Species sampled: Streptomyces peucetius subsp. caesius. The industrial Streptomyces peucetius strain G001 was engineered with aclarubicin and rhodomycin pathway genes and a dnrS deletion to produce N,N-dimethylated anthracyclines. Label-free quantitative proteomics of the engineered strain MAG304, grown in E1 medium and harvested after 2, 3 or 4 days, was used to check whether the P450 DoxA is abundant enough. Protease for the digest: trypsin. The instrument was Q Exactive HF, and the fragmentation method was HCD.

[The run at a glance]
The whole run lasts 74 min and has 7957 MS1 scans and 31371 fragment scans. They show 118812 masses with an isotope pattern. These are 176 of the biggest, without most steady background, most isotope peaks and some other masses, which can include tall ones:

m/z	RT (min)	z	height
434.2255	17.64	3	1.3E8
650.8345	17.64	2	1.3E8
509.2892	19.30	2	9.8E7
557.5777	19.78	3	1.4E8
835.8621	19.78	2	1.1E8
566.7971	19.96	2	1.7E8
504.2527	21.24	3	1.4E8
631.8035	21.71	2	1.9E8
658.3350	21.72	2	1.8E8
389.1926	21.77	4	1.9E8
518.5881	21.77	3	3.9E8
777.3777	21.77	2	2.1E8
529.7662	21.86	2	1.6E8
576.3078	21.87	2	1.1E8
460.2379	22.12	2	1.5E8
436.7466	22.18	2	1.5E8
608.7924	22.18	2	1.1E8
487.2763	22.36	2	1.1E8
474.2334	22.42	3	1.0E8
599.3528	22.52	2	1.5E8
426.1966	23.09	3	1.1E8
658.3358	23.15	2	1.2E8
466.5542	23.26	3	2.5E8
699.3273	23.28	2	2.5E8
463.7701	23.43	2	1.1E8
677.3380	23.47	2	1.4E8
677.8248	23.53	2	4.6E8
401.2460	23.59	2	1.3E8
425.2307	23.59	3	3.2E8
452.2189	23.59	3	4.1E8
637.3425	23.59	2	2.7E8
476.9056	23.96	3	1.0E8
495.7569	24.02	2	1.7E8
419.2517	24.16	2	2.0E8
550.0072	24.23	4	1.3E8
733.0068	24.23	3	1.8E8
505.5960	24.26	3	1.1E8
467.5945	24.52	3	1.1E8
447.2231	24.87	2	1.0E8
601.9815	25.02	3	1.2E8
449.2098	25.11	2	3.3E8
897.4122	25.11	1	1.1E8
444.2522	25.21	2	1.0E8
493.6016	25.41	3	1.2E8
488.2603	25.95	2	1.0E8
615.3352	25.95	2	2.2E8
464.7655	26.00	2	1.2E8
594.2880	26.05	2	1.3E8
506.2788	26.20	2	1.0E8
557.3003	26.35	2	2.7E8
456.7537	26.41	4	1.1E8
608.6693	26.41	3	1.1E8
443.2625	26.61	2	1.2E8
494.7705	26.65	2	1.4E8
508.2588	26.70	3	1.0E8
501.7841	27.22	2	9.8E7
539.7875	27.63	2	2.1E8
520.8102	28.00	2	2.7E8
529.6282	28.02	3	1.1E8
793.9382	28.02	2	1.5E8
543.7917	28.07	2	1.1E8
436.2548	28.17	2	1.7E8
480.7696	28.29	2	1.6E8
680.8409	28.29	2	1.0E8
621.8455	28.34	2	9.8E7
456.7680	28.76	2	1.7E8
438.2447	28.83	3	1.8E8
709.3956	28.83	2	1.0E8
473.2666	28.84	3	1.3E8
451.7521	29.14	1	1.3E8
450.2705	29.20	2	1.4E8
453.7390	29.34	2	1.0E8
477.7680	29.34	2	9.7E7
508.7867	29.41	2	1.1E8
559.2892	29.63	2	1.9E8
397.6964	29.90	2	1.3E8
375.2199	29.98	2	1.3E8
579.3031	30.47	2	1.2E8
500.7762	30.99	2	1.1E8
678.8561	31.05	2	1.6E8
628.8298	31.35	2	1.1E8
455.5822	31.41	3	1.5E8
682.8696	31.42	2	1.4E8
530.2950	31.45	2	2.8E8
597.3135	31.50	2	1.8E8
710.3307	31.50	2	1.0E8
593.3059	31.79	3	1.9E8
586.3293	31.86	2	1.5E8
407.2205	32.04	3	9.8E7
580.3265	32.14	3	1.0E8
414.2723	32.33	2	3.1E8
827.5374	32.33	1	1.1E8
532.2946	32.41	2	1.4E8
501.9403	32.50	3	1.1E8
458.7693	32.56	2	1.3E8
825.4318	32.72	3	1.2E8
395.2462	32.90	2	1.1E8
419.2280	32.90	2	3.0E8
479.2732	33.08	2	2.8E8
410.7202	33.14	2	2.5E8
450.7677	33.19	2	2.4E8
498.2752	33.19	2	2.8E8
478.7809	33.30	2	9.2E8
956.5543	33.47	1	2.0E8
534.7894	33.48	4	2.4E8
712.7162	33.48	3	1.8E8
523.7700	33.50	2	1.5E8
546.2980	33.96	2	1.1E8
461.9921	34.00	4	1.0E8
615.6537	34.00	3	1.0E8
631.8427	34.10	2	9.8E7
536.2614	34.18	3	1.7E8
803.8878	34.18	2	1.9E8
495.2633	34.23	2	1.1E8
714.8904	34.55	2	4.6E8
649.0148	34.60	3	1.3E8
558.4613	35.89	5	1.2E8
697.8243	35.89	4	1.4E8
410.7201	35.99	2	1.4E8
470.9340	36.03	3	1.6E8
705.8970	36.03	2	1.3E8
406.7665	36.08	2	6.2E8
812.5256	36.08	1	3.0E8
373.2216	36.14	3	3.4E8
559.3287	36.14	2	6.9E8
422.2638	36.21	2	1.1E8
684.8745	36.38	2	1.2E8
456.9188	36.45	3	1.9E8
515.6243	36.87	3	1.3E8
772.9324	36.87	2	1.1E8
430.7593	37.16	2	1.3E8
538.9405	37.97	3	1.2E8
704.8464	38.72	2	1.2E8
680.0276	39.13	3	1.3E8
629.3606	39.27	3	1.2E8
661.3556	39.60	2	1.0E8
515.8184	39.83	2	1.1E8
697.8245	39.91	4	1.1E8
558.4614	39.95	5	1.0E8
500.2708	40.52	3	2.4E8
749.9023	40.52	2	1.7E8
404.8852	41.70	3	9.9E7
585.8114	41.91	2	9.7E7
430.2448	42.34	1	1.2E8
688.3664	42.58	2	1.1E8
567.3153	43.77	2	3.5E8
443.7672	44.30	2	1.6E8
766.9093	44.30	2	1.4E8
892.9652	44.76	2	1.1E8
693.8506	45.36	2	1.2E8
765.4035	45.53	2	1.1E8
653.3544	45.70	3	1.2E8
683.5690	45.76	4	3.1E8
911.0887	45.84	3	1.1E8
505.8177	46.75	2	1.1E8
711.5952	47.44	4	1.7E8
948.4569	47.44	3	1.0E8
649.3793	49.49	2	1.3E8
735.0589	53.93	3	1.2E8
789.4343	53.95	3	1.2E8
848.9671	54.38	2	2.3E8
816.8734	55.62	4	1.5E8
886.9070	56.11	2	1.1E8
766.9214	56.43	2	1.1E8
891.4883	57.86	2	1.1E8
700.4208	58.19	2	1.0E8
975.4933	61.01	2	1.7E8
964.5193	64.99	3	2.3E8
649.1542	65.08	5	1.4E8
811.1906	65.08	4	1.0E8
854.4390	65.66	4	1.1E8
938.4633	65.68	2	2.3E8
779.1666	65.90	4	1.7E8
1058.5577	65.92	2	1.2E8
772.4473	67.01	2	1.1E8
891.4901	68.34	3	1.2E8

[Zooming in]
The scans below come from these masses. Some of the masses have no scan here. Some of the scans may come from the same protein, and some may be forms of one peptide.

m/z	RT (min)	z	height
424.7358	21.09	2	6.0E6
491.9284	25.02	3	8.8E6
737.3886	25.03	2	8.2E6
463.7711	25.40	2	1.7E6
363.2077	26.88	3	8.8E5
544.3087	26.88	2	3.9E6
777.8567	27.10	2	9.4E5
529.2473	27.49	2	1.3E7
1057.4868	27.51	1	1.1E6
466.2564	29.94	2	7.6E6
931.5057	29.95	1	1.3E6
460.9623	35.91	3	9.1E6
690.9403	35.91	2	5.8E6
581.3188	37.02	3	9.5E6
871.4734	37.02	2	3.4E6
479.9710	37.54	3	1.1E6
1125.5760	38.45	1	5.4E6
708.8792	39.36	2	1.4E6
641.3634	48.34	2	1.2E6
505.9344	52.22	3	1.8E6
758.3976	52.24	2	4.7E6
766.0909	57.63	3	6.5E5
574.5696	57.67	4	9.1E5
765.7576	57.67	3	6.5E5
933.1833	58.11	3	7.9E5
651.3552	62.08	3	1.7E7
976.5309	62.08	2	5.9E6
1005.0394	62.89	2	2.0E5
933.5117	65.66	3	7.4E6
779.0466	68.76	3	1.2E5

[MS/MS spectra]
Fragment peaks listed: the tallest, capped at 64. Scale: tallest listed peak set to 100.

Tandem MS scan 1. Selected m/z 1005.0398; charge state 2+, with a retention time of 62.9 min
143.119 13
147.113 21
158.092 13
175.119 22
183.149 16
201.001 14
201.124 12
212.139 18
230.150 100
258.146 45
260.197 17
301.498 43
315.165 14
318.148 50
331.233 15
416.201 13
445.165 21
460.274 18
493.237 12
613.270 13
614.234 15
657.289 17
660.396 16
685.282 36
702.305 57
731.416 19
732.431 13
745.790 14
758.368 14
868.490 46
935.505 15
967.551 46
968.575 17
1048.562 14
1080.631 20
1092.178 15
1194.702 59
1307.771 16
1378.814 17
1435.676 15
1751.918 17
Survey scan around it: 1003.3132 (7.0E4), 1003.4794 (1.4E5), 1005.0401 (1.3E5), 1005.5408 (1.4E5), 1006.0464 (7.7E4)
Candidate peptides:
1. [Carbamidomethyl]-SLGSDNAINIVHATVEALK | 50%
Matched peaks:
m/z 230.150: a2
m/z 1194.702: y11
m/z 702.305: b7
m/z 868.490: y8
m/z 967.551: y9
m/z 258.146: b2
m/z 685.282: b7-NH3
m/z 147.113: y1
m/z 1080.631: y10
m/z 731.416: y7
m/z 460.274: y4
m/z 260.197: y2
m/z 1751.918: y17
m/z 1378.814: y13
m/z 660.396: y6
m/z 1307.771: y12
m/z 331.233: y3
m/z 614.234: b6-NH3
m/z 315.165: b3
m/z 613.270: b6-H2O
m/z 201.124: internal TV

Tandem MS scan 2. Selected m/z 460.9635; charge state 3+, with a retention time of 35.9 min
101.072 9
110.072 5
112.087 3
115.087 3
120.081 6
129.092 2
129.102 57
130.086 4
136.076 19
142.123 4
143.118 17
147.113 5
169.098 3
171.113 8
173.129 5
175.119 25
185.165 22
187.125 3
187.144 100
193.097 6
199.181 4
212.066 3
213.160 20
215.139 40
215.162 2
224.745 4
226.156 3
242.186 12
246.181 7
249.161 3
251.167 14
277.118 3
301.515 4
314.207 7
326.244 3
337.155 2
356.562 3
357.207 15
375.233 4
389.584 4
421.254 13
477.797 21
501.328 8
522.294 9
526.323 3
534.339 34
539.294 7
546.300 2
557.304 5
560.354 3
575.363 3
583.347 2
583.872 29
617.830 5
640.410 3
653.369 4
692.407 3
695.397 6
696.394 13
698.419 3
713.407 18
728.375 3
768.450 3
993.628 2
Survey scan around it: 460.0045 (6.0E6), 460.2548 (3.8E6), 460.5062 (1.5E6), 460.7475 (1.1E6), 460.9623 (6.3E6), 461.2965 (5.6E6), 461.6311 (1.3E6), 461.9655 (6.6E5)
Candidate peptides:
1. TLVLLKPDAVRR | 99%
Matched peaks:
m/z 187.144: a2
m/z 215.139: b2
m/z 534.339: y9(2+)
m/z 583.872: y10(2+)
m/z 175.119: y1
m/z 185.165: internal LV-CO
m/z 477.797: y8(2+)
m/z 213.160: internal LV
m/z 713.407: y6
m/z 143.118: internal AV-CO
m/z 357.207: y6(2+)
m/z 251.167: y4(2+)
m/z 421.254: y7(2+)
m/z 242.186: internal LK
m/z 171.113: internal AV
m/z 501.328: y4
m/z 539.294: internal PDAVR
m/z 314.207: b3
m/z 695.397: y6-H2O
m/z 389.584: y10(3+)
m/z 226.156: internal KP
m/z 575.363: y10-NH3(2+)
m/z 640.410: y11(2+)
m/z 326.244: internal LVL
m/z 112.087: imm(R-NH3)
m/z 356.562: y9(3+)

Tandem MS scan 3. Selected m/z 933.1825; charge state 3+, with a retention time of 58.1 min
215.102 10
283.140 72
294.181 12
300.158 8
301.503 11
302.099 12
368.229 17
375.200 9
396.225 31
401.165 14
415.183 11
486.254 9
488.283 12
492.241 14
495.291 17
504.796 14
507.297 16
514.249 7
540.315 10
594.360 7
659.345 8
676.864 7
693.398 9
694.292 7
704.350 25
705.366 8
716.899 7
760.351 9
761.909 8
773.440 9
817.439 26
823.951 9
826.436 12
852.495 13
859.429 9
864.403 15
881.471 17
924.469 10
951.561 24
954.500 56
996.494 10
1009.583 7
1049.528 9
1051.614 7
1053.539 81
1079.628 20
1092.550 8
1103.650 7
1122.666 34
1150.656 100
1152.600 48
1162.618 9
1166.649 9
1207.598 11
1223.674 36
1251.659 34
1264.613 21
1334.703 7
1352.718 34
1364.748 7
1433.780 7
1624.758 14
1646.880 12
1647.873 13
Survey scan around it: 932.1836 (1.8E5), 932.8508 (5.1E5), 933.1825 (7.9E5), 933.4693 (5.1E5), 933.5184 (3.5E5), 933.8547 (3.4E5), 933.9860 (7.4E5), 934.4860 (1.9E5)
Candidate peptides:
1. IGDRISPLVGAAPGQIVVGDSTSVNVFK picked at isotope +1 | 99%
Matched peaks:
m/z 1150.656: b12
m/z 1053.539: y10
m/z 283.140: internal PGQ
m/z 1152.600: y11
m/z 1122.666: a12
m/z 1251.659: y12
m/z 396.225: internal PGQI
m/z 951.561: b9
m/z 1079.628: b11
m/z 881.471: y8
m/z 495.291: internal PGQIV
m/z 507.297: y4
m/z 504.796: b10(2+)
m/z 1647.873: y16 M+1
m/z 852.495: b8
m/z 294.181: y2
m/z 1646.880: y16
m/z 996.494: y9
m/z 540.315: b11(2+)
m/z 823.951: y16(2+)
m/z 693.398: y6
m/z 773.440: b16(2+)
m/z 716.899: b15(2+)
m/z 594.360: internal PGQIVV
m/z 1364.748: y13

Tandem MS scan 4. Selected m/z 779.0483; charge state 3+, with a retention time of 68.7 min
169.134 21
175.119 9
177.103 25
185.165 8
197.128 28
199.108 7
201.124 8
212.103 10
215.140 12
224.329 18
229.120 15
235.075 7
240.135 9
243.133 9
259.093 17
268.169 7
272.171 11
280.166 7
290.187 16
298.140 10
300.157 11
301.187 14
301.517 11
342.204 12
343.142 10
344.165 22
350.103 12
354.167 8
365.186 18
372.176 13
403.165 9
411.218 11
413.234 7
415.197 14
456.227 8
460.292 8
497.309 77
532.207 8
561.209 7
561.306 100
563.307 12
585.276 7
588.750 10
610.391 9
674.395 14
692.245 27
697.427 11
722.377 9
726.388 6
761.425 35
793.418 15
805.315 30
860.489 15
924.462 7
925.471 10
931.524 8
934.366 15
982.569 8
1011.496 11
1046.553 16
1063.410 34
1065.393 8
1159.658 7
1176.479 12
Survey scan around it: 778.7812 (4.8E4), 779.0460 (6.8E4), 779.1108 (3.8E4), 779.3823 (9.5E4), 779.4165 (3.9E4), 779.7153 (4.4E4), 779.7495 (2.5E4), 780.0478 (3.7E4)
Candidate peptides:
1. M[Oxidation]SDPNMIEEIIDAVSIPVM[Oxidation]AK | 98%
Source protein: Pyridoxal 5'-phosphate synthase subunit PdxS (pdxS, A0ABY6I5F9)
Matched peaks:
m/z 561.306: y5
m/z 497.309: y5-CH4SO
m/z 761.425: y7
m/z 1063.410: b9
m/z 805.315: b7
m/z 692.245: b6
m/z 344.165: internal PVM[Oxidation]
m/z 365.186: y3
m/z 1046.553: y10
m/z 860.489: y8
m/z 934.366: b8
m/z 301.187: y3-CH4SO
m/z 674.395: y6
m/z 372.176: internal IEE
m/z 350.103: b3
m/z 342.204: internal IID
m/z 1176.479: b10
m/z 300.157: internal IDA
m/z 697.427: y7-CH4SO
m/z 343.142: internal PNM
m/z 610.391: y6-CH4SO
m/z 931.524: y9
m/z 456.227: internal PNMI
m/z 201.124: y2-NH3
m/z 354.167: internal IEE-H2O
m/z 235.075: b2
m/z 585.276: internal PNMIE
m/z 1159.658: y11

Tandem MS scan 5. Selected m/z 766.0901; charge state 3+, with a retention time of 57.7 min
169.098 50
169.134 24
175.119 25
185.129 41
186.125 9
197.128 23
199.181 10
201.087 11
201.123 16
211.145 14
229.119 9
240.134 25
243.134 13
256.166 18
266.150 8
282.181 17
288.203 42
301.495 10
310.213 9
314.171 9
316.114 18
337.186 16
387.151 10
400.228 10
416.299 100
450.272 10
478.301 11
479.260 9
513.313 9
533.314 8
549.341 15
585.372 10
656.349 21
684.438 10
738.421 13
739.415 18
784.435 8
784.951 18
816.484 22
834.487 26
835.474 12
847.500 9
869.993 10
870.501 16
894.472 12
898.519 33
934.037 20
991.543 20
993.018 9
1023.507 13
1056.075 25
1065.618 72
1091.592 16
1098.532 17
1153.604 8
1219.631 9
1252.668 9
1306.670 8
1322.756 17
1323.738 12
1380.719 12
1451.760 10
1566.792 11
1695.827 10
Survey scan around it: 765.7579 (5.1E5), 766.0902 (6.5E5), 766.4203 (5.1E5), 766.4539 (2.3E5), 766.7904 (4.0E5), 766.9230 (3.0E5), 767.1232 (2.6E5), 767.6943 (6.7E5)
Candidate peptides:
1. IAEDAGAVAVMALERVPADIRK picked at isotope +1 | 90%
Source protein: Pyridoxal 5'-phosphate synthase subunit PdxS (pdxS, A0ABY6I5F9)
Matched peaks:
m/z 416.299: y3
m/z 1065.618: y9-H2O
m/z 185.129: b2
m/z 898.519: y17(2+)
m/z 834.487: y15(2+)
m/z 1056.075: y20(2+)
m/z 991.543: y19(2+)
m/z 934.037: y18(2+)
m/z 784.951: y14(2+)
m/z 316.114: internal AED
m/z 1091.592: y21(2+)
m/z 387.151: internal AEDA
m/z 513.313: y4-H2O
m/z 314.171: b3
m/z 533.314: y9-H2O(2+)

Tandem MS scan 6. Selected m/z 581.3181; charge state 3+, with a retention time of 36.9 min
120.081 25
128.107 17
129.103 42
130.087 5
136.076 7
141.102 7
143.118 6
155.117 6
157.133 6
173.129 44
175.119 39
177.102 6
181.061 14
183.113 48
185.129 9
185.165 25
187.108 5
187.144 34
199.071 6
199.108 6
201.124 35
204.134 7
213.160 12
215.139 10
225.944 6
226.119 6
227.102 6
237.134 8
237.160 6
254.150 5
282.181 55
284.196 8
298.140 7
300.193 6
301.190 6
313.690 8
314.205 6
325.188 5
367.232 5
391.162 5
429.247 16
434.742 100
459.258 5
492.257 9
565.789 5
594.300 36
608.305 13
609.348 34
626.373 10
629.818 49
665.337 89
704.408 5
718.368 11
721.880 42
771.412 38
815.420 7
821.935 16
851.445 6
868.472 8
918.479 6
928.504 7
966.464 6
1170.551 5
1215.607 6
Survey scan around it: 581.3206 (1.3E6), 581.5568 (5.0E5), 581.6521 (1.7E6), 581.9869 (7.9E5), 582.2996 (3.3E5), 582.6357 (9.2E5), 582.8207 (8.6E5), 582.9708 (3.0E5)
Candidate peptides:
1. VTVIAAGFDGGQPPTRR | 99%
Matched peaks:
m/z 434.742: y8(2+)
m/z 665.337: y13(2+)
m/z 282.181: b3-H2O
m/z 629.818: y12(2+)
m/z 183.113: b2-H2O
m/z 173.129: a2
m/z 721.880: y14(2+)
m/z 175.119: y1
m/z 771.412: y15(2+)
m/z 594.300: y11(2+)
m/z 201.124: b2
m/z 609.348: y5-NH3
m/z 185.165: internal VI-CO
m/z 120.081: imm(F)
m/z 821.935: y16(2+)
m/z 213.160: internal VI
m/z 626.373: y5
m/z 185.129: internal IA
m/z 492.257: y9(2+)
m/z 868.472: y8
m/z 284.196: internal VIA
m/z 313.690: y5(2+)
m/z 157.133: internal IA-CO
m/z 199.108: internal PT
m/z 314.205: internal TVI
m/z 226.119: internal QP
m/z 851.445: y8-NH3
m/z 300.193: b3
m/z 391.162: internal AGFD
m/z 565.789: y10(2+)

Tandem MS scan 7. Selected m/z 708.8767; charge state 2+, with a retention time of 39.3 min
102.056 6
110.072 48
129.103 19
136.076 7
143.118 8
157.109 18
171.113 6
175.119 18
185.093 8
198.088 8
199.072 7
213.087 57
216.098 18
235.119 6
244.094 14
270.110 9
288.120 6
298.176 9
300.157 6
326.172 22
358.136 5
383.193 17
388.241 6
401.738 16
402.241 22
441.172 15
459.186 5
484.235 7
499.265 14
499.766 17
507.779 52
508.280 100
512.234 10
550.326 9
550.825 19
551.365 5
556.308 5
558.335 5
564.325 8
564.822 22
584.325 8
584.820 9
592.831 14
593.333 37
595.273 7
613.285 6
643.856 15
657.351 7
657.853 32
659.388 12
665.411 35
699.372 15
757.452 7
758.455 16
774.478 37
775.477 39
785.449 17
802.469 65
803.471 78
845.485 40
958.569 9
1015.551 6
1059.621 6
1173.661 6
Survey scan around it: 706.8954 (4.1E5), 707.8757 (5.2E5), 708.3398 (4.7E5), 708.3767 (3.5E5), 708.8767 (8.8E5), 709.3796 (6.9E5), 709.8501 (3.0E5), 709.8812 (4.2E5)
Candidate peptides:
1. [Carbamidomethyl]-GENTISVTGNVLR | 30%
2. GE[Carbamidomethyl]NTISVTGNVLR | 5%
Matched peaks, assuming the first:
m/z 845.485: y8
m/z 216.098: a2
m/z 157.109: y1-H2O
m/z 175.119: y1
m/z 758.455: y7
m/z 441.172: b4-H2O
m/z 244.094: b2
m/z 659.388: y6
m/z 958.569: y9
m/z 1173.661: y11
m/z 1059.621: y10
m/z 102.056: imm(E)
m/z 558.335: y5
m/z 358.136: b3
m/z 459.186: b4

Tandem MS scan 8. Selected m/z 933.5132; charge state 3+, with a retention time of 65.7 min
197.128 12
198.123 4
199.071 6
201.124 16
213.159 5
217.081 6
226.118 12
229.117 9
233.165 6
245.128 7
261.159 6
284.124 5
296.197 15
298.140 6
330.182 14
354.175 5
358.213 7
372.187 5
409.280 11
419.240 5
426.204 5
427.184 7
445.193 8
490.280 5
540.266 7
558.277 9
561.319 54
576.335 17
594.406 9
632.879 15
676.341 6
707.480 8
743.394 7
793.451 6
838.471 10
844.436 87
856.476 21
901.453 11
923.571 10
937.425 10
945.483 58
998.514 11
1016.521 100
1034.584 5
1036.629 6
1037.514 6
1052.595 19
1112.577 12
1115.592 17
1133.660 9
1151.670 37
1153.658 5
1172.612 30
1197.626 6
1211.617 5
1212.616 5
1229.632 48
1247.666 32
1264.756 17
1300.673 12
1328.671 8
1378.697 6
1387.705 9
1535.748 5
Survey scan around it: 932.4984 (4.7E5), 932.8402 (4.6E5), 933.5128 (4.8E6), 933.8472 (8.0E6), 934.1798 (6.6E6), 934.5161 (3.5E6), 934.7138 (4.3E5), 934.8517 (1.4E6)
Candidate peptides:
1. EVSELGKLPVVLFSAGGVATPADAALMR | 99%
Source protein: Pyridoxal 5'-phosphate synthase subunit PdxS (pdxS, A0ABY6I5F9)
Matched peaks:
m/z 1016.521: y10
m/z 844.436: y8
m/z 945.483: y9
m/z 561.319: y5
m/z 1229.632: y13
m/z 1151.670: b11
m/z 1172.612: y12
m/z 856.476: b8
m/z 1052.595: b10
m/z 1115.592: y11
m/z 1264.756: b12
m/z 576.335: b11(2+)
m/z 201.124: a2
m/z 632.879: b12(2+)
m/z 296.197: internal PVV
m/z 1300.673: y14
m/z 197.128: internal PV
m/z 998.514: y10-H2O
m/z 409.280: internal LPVV
m/z 838.471: b8-H2O
m/z 1387.705: y15
m/z 229.117: b2
m/z 558.277: b5
m/z 1133.660: b11-H2O
m/z 445.193: b4
m/z 743.394: b7
m/z 540.266: b5-H2O
m/z 427.184: b4-H2O
m/z 298.140: b3-H2O
m/z 199.071: internal SE-H2O
m/z 217.081: internal SE
m/z 233.165: internal LF-CO
m/z 676.341: y6
m/z 261.159: internal LF
m/z 419.240: y3
m/z 284.124: internal PAD
m/z 213.159: internal VL
m/z 490.280: y4
m/z 1212.616: y13-NH3
m/z 1211.617: y13-H2O
m/z 1034.584: b10-H2O

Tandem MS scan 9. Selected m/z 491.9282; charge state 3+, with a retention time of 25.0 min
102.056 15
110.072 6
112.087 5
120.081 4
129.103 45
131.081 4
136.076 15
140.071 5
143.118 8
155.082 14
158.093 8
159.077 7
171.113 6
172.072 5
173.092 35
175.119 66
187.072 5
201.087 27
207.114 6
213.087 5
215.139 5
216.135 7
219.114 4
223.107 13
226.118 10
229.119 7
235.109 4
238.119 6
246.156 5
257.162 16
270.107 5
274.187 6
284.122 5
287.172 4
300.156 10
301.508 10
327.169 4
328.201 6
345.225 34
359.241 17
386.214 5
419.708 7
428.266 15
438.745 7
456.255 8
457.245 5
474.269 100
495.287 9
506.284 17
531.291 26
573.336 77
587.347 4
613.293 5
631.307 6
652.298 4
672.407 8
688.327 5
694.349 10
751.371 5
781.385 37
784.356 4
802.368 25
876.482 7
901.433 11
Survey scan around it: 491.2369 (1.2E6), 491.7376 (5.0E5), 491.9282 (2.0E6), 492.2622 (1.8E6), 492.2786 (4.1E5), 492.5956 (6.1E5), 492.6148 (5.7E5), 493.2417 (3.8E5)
Candidate peptides:
1. SKGEAGTGNVVEAVR | 98%
Source protein: Pyridoxal 5'-phosphate synthase subunit PdxS (pdxS, A0ABY6I5F9)
Matched peaks:
m/z 474.269: y4
m/z 573.336: y5
m/z 175.119: y1
m/z 173.092: internal EA-CO
m/z 345.225: y3
m/z 201.087: internal EA
m/z 802.368: b9
m/z 257.162: y2-NH3
m/z 102.056: imm(E)
m/z 901.433: b10
m/z 300.156: internal VEA
m/z 158.093: y1-NH3
m/z 143.118: internal AV-CO
m/z 456.255: y4-H2O
m/z 672.407: y6
m/z 159.077: internal GT
m/z 216.135: b2
m/z 229.119: internal VE
m/z 631.307: b7
m/z 274.187: y2
m/z 171.113: internal AV
m/z 328.201: y3-NH3
m/z 187.072: internal GE
m/z 112.087: imm(R-NH3)
m/z 688.327: b8
m/z 172.072: internal GN
m/z 613.293: b7-H2O
m/z 457.245: y4-NH3
m/z 287.172: y5(2+)
m/z 784.356: b9-H2O
m/z 131.081: internal GT-CO

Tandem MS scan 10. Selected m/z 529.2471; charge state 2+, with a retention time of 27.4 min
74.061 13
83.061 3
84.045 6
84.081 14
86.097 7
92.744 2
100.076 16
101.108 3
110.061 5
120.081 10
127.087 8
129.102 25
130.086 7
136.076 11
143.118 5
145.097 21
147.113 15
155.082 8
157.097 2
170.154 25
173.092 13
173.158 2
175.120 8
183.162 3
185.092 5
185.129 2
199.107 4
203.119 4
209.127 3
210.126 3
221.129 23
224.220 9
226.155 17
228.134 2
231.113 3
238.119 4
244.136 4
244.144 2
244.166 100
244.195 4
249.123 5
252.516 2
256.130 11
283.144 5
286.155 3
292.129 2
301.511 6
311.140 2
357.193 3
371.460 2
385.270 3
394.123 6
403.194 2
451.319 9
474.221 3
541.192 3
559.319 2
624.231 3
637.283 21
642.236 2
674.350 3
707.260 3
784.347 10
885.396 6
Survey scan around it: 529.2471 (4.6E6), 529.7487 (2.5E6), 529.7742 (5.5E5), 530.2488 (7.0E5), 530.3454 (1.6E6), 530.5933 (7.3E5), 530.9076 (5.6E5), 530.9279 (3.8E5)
Candidate peptides:
1. ATTFYDDPK | 99%
Source protein: Pyridoxal 5'-phosphate synthase subunit PdxS (pdxS, A0ABY6I5F9)
Matched peaks:
m/z 244.166: y2
m/z 129.102: y1-H2O
m/z 221.129: internal TF-CO
m/z 145.097: a2
m/z 637.283: y5
m/z 226.155: y2-H2O
m/z 147.113: y1
m/z 84.081: imm(K-NH3)
m/z 74.061: imm(T)
m/z 173.092: b2
m/z 136.076: imm(Y)
m/z 256.130: b3-H2O
m/z 120.081: imm(F)
m/z 784.347: y6
m/z 155.082: b2-H2O
m/z 130.086: y1-NH3
m/z 394.123: internal YDD
m/z 885.396: y7
m/z 249.123: internal TF
m/z 283.144: internal FY-CO
m/z 101.108: imm(K)
m/z 541.192: internal FYDD
m/z 231.113: internal TF-H2O
m/z 474.221: y4
m/z 311.140: internal FY
m/z 403.194: b4-H2O

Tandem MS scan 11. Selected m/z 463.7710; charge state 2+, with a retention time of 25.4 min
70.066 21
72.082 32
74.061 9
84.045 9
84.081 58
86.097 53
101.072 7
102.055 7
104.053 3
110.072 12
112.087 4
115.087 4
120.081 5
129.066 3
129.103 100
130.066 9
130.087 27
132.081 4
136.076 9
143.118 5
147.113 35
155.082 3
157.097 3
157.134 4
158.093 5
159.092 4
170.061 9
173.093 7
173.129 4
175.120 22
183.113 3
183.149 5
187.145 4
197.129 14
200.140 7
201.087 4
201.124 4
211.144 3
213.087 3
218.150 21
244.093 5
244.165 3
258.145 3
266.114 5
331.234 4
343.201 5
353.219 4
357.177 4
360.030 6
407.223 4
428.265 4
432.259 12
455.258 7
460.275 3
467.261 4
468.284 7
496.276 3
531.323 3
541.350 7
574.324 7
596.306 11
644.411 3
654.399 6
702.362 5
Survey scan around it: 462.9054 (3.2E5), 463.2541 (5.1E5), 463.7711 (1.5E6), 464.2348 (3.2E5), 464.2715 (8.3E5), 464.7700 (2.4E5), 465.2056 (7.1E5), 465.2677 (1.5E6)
Candidate peptides:
1. [Gln->pyro-Glu]-QIKNEIAK | 99%
Source protein: Pyridoxal 5'-phosphate synthase subunit PdxS (pdxS, A0ABY6I5F9)
Matched peaks:
m/z 129.103: y1-H2O
m/z 84.081: imm(K-NH3)
m/z 86.097: imm(L/I)
m/z 147.113: y1
m/z 130.087: y1-NH3
m/z 218.150: y2
m/z 197.129: a2
m/z 596.306: b5
m/z 84.045: a1
m/z 102.055: imm(E)
m/z 574.324: y5
m/z 101.072: imm(Q)
m/z 455.258: precursor-NH3(2+)
m/z 200.140: y2-H2O
m/z 343.201: y6-NH3(2+)
m/z 331.234: y3
m/z 201.124: y2-NH3
m/z 467.261: b4
m/z 357.177: internal NEI
m/z 353.219: b3
m/z 460.275: y4

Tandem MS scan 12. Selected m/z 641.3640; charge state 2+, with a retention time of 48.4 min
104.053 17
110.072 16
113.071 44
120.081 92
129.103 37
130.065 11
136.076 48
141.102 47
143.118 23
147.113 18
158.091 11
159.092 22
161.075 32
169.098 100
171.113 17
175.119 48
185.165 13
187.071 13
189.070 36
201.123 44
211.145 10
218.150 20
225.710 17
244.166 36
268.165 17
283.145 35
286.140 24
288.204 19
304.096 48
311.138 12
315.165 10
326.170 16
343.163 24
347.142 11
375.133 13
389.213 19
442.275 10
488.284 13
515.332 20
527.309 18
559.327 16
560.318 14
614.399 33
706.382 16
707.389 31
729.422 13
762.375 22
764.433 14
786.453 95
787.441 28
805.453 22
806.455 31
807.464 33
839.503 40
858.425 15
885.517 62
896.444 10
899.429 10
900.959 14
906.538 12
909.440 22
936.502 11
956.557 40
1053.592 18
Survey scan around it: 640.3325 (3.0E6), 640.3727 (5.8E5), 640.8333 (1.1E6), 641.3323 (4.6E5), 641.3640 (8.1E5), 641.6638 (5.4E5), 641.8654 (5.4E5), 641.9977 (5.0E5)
Candidate peptides:
1. DLPAVGDVAVVAR | 99%
Matched peaks:
m/z 786.453: y8
m/z 885.517: y9
m/z 175.119: y1
m/z 201.123: a2
m/z 956.557: y10
m/z 614.399: y6
m/z 286.140: internal DVA
m/z 343.163: internal AVGD
m/z 515.332: y5
m/z 1053.592: y11
m/z 527.309: y11(2+)
m/z 268.165: internal PAV
m/z 326.170: b3
m/z 729.422: y7
m/z 158.091: y1-NH3
Another precursor seems to contribute: GMDAVVFAVGNAK, 2+, precursor 639.83. Ions: y1 147.113, b2 189.070, y2 218.150, b3 304.096, b4 375.133, y4 389.213, y5 488.284, y8 805.453

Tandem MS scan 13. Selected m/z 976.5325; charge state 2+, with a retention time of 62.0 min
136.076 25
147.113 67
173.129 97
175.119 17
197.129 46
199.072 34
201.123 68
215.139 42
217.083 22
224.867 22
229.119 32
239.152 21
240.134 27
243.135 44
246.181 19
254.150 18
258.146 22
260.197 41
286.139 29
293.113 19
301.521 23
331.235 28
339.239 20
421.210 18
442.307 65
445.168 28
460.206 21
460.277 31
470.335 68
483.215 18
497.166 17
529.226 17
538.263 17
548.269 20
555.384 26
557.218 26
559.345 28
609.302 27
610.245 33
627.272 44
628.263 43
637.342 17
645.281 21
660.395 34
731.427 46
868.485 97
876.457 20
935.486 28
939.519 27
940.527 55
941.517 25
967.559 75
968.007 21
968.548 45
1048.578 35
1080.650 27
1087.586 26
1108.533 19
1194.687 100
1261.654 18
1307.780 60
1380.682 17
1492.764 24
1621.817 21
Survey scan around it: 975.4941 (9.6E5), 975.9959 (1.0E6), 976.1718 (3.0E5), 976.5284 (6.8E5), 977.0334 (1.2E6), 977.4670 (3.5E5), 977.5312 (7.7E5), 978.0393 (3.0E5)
Candidate peptides:
1. SLGSDNAINIVHATVEALK | 99%
Matched peaks:
m/z 1194.687: y11
m/z 173.129: a2
m/z 868.485: y8
m/z 967.559: y9
m/z 201.123: b2
m/z 147.113: y1
m/z 1307.780: y12
m/z 731.427: y7
m/z 627.272: b7-H2O
m/z 628.263: b7-NH3
m/z 260.197: y2
m/z 660.395: y6
m/z 229.119: internal VE
m/z 460.277: y4
m/z 559.345: y5
m/z 331.235: y3
m/z 240.134: b3-H2O
m/z 1080.650: y10
m/z 557.218: b6-NH3
m/z 1492.764: b15
m/z 258.146: b3
m/z 1621.817: b16
m/z 968.007: precursor-NH3(2+)
m/z 460.206: b5
m/z 645.281: b7
m/z 876.457: y17(2+)

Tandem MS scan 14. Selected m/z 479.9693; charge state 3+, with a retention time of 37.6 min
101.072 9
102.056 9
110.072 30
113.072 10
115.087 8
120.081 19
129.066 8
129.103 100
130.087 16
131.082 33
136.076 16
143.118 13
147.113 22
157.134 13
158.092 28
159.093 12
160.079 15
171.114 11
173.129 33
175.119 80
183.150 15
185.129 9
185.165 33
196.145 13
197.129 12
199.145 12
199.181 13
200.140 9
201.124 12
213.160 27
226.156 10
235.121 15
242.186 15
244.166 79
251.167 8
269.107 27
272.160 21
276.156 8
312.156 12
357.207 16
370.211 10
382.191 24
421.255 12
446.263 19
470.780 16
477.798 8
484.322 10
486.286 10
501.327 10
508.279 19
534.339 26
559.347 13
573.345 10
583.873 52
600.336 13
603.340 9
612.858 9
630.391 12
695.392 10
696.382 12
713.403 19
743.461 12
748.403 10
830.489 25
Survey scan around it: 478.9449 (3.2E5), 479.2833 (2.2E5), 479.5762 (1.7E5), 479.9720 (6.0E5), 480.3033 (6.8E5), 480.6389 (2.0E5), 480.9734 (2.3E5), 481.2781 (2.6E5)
Relative to scan 2, the neutral mass is about 57.02 Da heavier. Shared peaks include scan 2's y4, y4(2+), y6, y6(2+), y7(2+), y8(2+), y9(2+) and y10(2+). Moved by the same mass: that scan's b2 to 272.160.
Candidate peptides:
1. [Carbamidomethyl]-TLVLLKPDAVRR | 65%
Matched peaks:
m/z 175.119: y1
m/z 244.166: a2
m/z 583.873: y10(2+)
m/z 131.082: a1
m/z 158.092: y1-NH3
m/z 534.339: y9(2+)
m/z 272.160: b2
m/z 713.403: y6
m/z 357.207: y6(2+)
m/z 421.255: y7(2+)
m/z 696.382: y6-NH3
m/z 695.392: y6-H2O
m/z 501.327: y4
m/z 251.167: y4(2+)
m/z 477.798: y8(2+)

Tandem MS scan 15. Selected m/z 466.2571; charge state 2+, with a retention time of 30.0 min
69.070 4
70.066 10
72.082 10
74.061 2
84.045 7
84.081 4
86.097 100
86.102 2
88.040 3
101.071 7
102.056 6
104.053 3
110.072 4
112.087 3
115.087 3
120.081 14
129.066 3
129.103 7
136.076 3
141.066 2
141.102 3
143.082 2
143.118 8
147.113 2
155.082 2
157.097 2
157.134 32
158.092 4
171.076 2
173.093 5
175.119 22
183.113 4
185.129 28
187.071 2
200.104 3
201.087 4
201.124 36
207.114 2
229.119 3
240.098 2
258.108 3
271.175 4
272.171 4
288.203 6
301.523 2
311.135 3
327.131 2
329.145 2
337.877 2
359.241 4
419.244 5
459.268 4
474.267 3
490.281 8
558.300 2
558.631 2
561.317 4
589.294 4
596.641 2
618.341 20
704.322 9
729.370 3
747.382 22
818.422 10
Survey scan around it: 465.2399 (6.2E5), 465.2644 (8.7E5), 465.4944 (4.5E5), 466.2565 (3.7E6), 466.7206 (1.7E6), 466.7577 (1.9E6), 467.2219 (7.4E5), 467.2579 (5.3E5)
Candidate peptides:
1. IAEGAAMIR | 99%
Source protein: Pyridoxal 5'-phosphate synthase subunit PdxS (pdxS, A0ABY6I5F9)
Matched peaks:
m/z 86.097: imm(L/I)
m/z 157.134: a2
m/z 185.129: b2
m/z 747.382: y7
m/z 175.119: y1
m/z 618.341: y6
m/z 818.422: y8
m/z 490.281: y4
m/z 84.045: imm(E-H2O)
m/z 101.071: internal GA-CO
m/z 288.203: y2
m/z 102.056: imm(E)
m/z 419.244: y3
m/z 173.093: internal AE-CO
m/z 201.087: internal AE
m/z 271.175: y2-NH3
m/z 561.317: y5
m/z 158.092: y1-NH3
m/z 115.087: internal AA-CO
m/z 104.053: imm(M)
m/z 200.104: internal GAA
m/z 112.087: imm(R-NH3)
m/z 258.108: internal AEG
m/z 729.370: y7-H2O
m/z 129.066: internal GA
m/z 240.098: internal AEG-H2O
m/z 329.145: internal AEGA
m/z 143.082: internal AA
m/z 187.071: internal EG
Another precursor seems to contribute: DLDDDALR, 2+, precursor 466.72. Ions: b2 229.119, y3 359.241, y4 474.267, y5 589.294, y6 704.322

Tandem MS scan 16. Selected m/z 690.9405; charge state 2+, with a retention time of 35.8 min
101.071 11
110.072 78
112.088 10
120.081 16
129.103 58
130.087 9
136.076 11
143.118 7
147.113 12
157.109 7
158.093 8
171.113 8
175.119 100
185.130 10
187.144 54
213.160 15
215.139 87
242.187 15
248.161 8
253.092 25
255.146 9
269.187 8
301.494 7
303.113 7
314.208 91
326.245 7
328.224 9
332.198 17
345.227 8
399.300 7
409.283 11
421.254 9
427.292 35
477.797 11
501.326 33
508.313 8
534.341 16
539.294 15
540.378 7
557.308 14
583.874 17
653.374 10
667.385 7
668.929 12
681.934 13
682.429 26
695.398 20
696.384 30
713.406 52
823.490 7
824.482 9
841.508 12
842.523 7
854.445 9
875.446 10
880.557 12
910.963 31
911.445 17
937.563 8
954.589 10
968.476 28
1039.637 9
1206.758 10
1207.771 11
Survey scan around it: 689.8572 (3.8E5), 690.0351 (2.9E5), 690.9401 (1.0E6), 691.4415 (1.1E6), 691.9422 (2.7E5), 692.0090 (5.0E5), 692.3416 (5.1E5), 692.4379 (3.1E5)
Same neutral mass as scan 2, in a different charge state and at about the same time. The peaks in common include scan 2's b3, y1, y4, y6, y7(2+), y8(2+), y9(2+) and y10(2+).
Candidate peptides:
1. TLVLLKPDAVRR | 99%
Matched peaks:
m/z 175.119: y1
m/z 314.208: b3
m/z 215.139: b2
m/z 187.144: a2
m/z 713.406: y6
m/z 427.292: b4
m/z 501.326: y4
m/z 696.384: y6-NH3
m/z 682.429: precursor-NH3(2+)
m/z 695.398: y6-H2O
m/z 583.874: y10(2+)
m/z 534.341: y9(2+)
m/z 213.160: internal LV
m/z 539.294: internal PDAVR
m/z 242.187: internal LK
m/z 681.934: precursor-H2O(2+)
m/z 841.508: y7
m/z 880.557: b8
m/z 409.283: b4-H2O
m/z 1207.771: b11 M+1
m/z 477.797: y8(2+)
m/z 112.088: imm(R-NH3)
m/z 954.589: y8
m/z 1206.758: b11
m/z 421.254: y7(2+)
m/z 824.482: y7-NH3
m/z 937.563: y8-NH3
m/z 158.093: y1-NH3
m/z 171.113: internal AV
m/z 399.300: a4
m/z 326.245: internal LVL
m/z 823.490: y7-H2O
m/z 157.109: y1-H2O
m/z 143.118: internal AV-CO
m/z 540.378: b5

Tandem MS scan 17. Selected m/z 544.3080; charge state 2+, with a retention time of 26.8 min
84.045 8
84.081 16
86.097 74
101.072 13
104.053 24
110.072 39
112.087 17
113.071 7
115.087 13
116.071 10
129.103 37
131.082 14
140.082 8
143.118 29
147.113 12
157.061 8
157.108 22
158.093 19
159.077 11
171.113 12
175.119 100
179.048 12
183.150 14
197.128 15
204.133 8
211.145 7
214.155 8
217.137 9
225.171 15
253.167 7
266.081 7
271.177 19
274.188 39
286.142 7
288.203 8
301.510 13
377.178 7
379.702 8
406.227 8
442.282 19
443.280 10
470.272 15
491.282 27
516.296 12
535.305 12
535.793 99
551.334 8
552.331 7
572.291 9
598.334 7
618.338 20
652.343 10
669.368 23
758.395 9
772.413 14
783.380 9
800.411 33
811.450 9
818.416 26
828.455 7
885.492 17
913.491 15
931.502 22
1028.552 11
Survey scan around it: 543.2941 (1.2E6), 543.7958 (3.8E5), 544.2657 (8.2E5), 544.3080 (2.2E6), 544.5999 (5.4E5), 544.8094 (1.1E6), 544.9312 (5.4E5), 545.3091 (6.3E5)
Relative to scan 15, the neutral mass is about 156.10 Da heavier. The peaks in common include that scan's y1, y2, y6 and y8.
Candidate peptides:
1. RIAEGAAMIR | 99%
Source protein: Pyridoxal 5'-phosphate synthase subunit PdxS (pdxS, A0ABY6I5F9)
Matched peaks:
m/z 175.119: y1
m/z 535.793: precursor-NH3(2+)
m/z 86.097: imm(L/I)
m/z 800.411: b8
m/z 818.416: y8
m/z 104.053: imm(M)
m/z 669.368: b7
m/z 157.108: y1-H2O
m/z 931.502: y9
m/z 618.338: y6
m/z 271.177: y2-NH3
m/z 158.093: y1-NH3
m/z 885.492: a9
m/z 112.087: imm(R-NH3)
m/z 470.272: b4
m/z 913.491: b9
m/z 772.413: a8
m/z 535.305: precursor-H2O(2+)
m/z 652.343: b7-NH3
m/z 783.380: b8-NH3
m/z 84.045: imm(E-H2O)
m/z 288.203: y2
m/z 598.334: b6
m/z 253.167: b2-NH3

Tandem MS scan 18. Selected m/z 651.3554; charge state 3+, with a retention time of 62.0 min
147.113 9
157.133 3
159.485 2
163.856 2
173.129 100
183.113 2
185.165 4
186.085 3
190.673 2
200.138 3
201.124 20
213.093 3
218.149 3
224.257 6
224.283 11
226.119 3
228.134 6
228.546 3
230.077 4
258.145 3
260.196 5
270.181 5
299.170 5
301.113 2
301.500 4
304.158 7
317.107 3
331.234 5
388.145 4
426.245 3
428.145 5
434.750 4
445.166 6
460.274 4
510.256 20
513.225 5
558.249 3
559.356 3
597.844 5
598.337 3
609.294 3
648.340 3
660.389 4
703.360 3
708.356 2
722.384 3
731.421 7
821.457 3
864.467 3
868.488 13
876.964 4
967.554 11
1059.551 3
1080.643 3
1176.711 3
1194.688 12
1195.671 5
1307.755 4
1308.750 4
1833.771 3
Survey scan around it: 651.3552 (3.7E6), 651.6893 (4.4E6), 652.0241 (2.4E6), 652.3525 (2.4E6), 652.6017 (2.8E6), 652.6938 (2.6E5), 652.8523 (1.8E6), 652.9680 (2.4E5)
The same neutral mass as scan 13, at another charge and at about the same time. Recurring here: that scan's y4, y6, y7, y8, y9, y10, y11 and y12.
Candidate peptides:
1. SLGSDNAINIVHATVEALK | 99%
Matched peaks:
m/z 173.129: a2
m/z 201.124: b2
m/z 868.488: y8
m/z 1194.688: y11
m/z 967.554: y9
m/z 147.113: y1
m/z 731.421: y7
m/z 228.134: internal IN
m/z 331.234: y3
m/z 299.170: internal NAI
m/z 597.844: y11(2+)
m/z 260.196: y2
m/z 434.750: y8(2+)
m/z 660.389: y6
m/z 1308.750: y12 M+1
m/z 230.077: internal DN
m/z 388.145: internal SDNA
m/z 1307.755: y12
m/z 460.274: y4
m/z 258.145: b3
m/z 200.138: internal IN-CO
m/z 317.107: internal SDN
m/z 1080.643: y10
m/z 183.113: b2-H2O
m/z 301.113: internal DNA

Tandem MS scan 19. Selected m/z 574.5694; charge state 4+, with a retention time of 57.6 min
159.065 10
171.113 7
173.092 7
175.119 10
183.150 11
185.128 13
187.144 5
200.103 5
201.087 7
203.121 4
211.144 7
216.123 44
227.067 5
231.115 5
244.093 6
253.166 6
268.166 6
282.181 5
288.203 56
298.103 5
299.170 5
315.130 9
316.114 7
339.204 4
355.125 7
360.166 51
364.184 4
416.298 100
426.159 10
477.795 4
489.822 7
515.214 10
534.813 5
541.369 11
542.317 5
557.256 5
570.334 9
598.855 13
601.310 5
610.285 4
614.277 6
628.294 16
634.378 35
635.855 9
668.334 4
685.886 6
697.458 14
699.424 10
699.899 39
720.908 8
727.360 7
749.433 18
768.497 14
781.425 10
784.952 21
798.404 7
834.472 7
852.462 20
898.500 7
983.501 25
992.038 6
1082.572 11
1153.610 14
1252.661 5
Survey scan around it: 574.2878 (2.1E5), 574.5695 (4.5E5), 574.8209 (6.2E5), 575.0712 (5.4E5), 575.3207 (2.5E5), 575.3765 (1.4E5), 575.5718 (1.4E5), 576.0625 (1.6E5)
Candidate peptides:
1. IAEDAGAVAVMALERVPADIRK | 99%
Source protein: Pyridoxal 5'-phosphate synthase subunit PdxS (pdxS, A0ABY6I5F9)
Matched peaks:
m/z 416.298: y3
m/z 699.899: y12(2+)
m/z 634.378: y11(2+)
m/z 784.952: y14(2+)
m/z 749.433: y13(2+)
m/z 628.294: b7
m/z 598.855: y10(2+)
m/z 185.128: b2
m/z 1082.572: y21-H2O(2+)
m/z 315.130: internal DAGA
m/z 727.360: b8
m/z 798.404: b9
m/z 316.114: internal AED
m/z 268.166: internal VPA
m/z 244.093: internal DAG
m/z 299.170: internal AGAV
m/z 298.103: internal AED-H2O
m/z 542.317: y9(2+)
m/z 200.103: internal AGA
m/z 557.256: b6
m/z 477.795: y8(2+)
m/z 610.285: b7-H2O

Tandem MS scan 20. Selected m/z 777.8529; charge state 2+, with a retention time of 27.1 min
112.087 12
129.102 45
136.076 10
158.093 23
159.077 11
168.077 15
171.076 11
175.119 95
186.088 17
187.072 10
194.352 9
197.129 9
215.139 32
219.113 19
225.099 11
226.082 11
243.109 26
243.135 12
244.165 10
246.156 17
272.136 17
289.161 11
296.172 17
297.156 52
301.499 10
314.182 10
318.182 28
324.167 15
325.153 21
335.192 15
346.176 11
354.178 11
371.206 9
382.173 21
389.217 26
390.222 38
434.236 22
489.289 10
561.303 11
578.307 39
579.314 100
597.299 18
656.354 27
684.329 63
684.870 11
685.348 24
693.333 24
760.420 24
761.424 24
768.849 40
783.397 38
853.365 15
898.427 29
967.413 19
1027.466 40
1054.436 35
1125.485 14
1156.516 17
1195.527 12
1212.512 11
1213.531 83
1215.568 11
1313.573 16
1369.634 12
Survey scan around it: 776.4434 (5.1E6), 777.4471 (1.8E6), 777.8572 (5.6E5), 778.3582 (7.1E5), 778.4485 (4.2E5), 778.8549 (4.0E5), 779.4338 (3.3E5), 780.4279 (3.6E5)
Candidate peptides:
1. QGGVGEEDVSYTSAR | 90%
Matched peaks:
m/z 175.119: y1
m/z 1213.531: y11
m/z 684.329: y6
m/z 1027.466: y9
m/z 768.849: precursor-H2O(2+)
m/z 783.397: y7
m/z 898.427: y8
m/z 243.109: b3
m/z 158.093: a2
m/z 434.236: y4
m/z 382.173: b5-NH3
m/z 325.153: b4-NH3
m/z 597.299: y5
m/z 186.088: b2
m/z 1156.516: y10
m/z 246.156: y2
m/z 324.167: b4-H2O
m/z 168.077: b2-H2O
m/z 853.365: b9-H2O
m/z 112.087: imm(R-NH3)
m/z 1195.527: y11-H2O
m/z 1369.634: y13
m/z 226.082: b3-NH3
m/z 159.077: internal SA
m/z 225.099: b3-H2O
m/z 136.076: imm(Y)
m/z 187.072: internal GE

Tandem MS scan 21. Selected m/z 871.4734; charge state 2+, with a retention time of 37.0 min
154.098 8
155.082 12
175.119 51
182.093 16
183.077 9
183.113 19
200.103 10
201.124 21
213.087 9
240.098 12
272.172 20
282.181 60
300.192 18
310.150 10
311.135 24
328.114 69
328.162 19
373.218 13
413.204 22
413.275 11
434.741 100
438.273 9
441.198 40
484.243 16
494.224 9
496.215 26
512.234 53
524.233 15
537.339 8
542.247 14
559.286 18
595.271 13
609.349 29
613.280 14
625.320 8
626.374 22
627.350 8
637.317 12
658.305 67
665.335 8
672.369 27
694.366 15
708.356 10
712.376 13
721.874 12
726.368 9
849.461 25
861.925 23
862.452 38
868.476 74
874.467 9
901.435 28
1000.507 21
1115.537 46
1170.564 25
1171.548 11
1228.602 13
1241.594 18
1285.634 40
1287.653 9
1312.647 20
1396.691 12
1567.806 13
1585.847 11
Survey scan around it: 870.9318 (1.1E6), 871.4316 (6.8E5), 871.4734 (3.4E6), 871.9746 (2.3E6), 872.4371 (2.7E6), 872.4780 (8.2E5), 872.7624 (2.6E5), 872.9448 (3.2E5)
Same neutral mass as scan 6, in a different charge state and at about the same time. The peaks in common include that scan's b2, b3, y1, y5, y8, y8(2+), y13(2+) and y14(2+).
Candidate peptides:
1. VTVIAAGFDGGQPPTRR | 90%
Matched peaks:
m/z 434.741: y8(2+)
m/z 868.476: y8
m/z 282.181: b3-H2O
m/z 175.119: y1
m/z 609.349: y5-NH3
m/z 1170.564: y11-NH3
m/z 626.374: y5
m/z 201.124: b2
m/z 1312.647: y13-NH3
m/z 183.113: b2-H2O
m/z 300.192: b3
m/z 1241.594: y12-NH3
m/z 721.874: y14(2+)
m/z 413.275: b4
m/z 200.103: internal AAG
m/z 874.467: b9
m/z 665.335: y13(2+)
m/z 537.339: b6-H2O

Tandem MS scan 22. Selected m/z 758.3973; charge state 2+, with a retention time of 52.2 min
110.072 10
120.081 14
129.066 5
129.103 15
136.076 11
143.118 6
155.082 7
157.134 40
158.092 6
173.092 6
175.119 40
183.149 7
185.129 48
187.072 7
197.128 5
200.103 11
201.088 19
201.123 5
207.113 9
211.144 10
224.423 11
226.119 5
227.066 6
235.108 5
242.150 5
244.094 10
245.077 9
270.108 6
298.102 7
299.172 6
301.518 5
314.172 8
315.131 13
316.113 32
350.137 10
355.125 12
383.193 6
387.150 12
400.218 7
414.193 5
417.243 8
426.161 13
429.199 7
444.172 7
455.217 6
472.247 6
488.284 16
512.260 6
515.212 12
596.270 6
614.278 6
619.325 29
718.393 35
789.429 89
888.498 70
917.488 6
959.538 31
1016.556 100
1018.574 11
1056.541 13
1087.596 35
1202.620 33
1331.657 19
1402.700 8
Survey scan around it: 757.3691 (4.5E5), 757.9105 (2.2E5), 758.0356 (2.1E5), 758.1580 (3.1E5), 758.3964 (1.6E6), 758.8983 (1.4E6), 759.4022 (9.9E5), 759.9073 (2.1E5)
Candidate peptides:
1. IAEDAGAVAVMALER | 99%
Source protein: Pyridoxal 5'-phosphate synthase subunit PdxS (pdxS, A0ABY6I5F9)
Matched peaks:
m/z 1016.556: y10
m/z 789.429: y7
m/z 888.498: y8
m/z 185.129: b2
m/z 157.134: a2
m/z 175.119: y1
m/z 1087.596: y11
m/z 718.393: y6
m/z 1202.620: y12
m/z 316.113: internal AED
m/z 959.538: y9
m/z 619.325: y5
m/z 201.088: internal AE
m/z 1331.657: y13
m/z 488.284: y4
m/z 315.131: internal DAGA
m/z 387.150: internal AEDA
m/z 200.103: internal AGA
m/z 244.094: internal DAG
m/z 245.077: internal ED
m/z 417.243: y3
m/z 314.172: b3
m/z 1402.700: y14
m/z 429.199: b4
m/z 298.102: internal AED-H2O
m/z 400.218: y3-NH3
m/z 187.072: internal DA
m/z 158.092: y1-NH3
m/z 173.092: internal AE-CO
m/z 227.066: internal ED-H2O
m/z 299.172: internal AGAV
m/z 129.066: internal AG
m/z 242.150: internal AVA

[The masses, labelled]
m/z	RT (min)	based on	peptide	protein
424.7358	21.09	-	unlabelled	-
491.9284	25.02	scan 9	SKGEAGTGNVVEAVR	pdxS
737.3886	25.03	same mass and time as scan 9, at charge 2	SKGEAGTGNVVEAVR	pdxS
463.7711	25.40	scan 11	[Gln->pyro-Glu]-QIKNEIAK	pdxS
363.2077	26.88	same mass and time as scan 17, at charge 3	RIAEGAAMIR	pdxS
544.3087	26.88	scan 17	RIAEGAAMIR	pdxS
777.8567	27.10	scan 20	QGGVGEEDVSYTSAR	-
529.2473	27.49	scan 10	ATTFYDDPK	pdxS
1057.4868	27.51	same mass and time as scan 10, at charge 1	ATTFYDDPK	pdxS
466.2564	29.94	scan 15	IAEGAAMIR	pdxS
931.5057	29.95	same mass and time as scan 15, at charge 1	IAEGAAMIR	pdxS
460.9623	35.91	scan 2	TLVLLKPDAVRR	-
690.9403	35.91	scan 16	TLVLLKPDAVRR	-
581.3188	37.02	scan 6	VTVIAAGFDGGQPPTRR	-
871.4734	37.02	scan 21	VTVIAAGFDGGQPPTRR	-
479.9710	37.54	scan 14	[Carbamidomethyl]-TLVLLKPDAVRR (uncertain)	-
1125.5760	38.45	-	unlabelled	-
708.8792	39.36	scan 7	[Carbamidomethyl]-GENTISVTGNVLR (only a guess)	-
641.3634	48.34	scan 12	DLPAVGDVAVVAR	-
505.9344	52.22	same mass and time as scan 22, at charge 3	IAEDAGAVAVMALER	pdxS
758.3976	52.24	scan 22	IAEDAGAVAVMALER	pdxS
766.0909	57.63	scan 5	IAEDAGAVAVMALERVPADIRK picked at isotope +1	pdxS
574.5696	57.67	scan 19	IAEDAGAVAVMALERVPADIRK	pdxS
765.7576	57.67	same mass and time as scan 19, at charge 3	IAEDAGAVAVMALERVPADIRK	pdxS
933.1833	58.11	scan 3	IGDRISPLVGAAPGQIVVGDSTSVNVFK picked at isotope +1	-
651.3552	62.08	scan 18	SLGSDNAINIVHATVEALK	-
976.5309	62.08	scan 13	SLGSDNAINIVHATVEALK	-
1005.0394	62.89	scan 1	[Carbamidomethyl]-SLGSDNAINIVHATVEALK (uncertain)	-
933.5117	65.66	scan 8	EVSELGKLPVVLFSAGGVATPADAALMR	pdxS
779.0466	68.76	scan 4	M[Oxidation]SDPNMIEEIIDAVSIPVM[Oxidation]AK	pdxS

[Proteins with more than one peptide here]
- Scans 4, 5, 8, 9, 10, 11, 15, 17, 19 and 22: 9 peptides of Pyridoxal 5'-phosphate synthase subunit PdxS (pdxS, A0ABY6I5F9). These scans cover residues 41-62, 69-89, 146-170, 174-181, 206-233 and 262-270 of its 302 residues.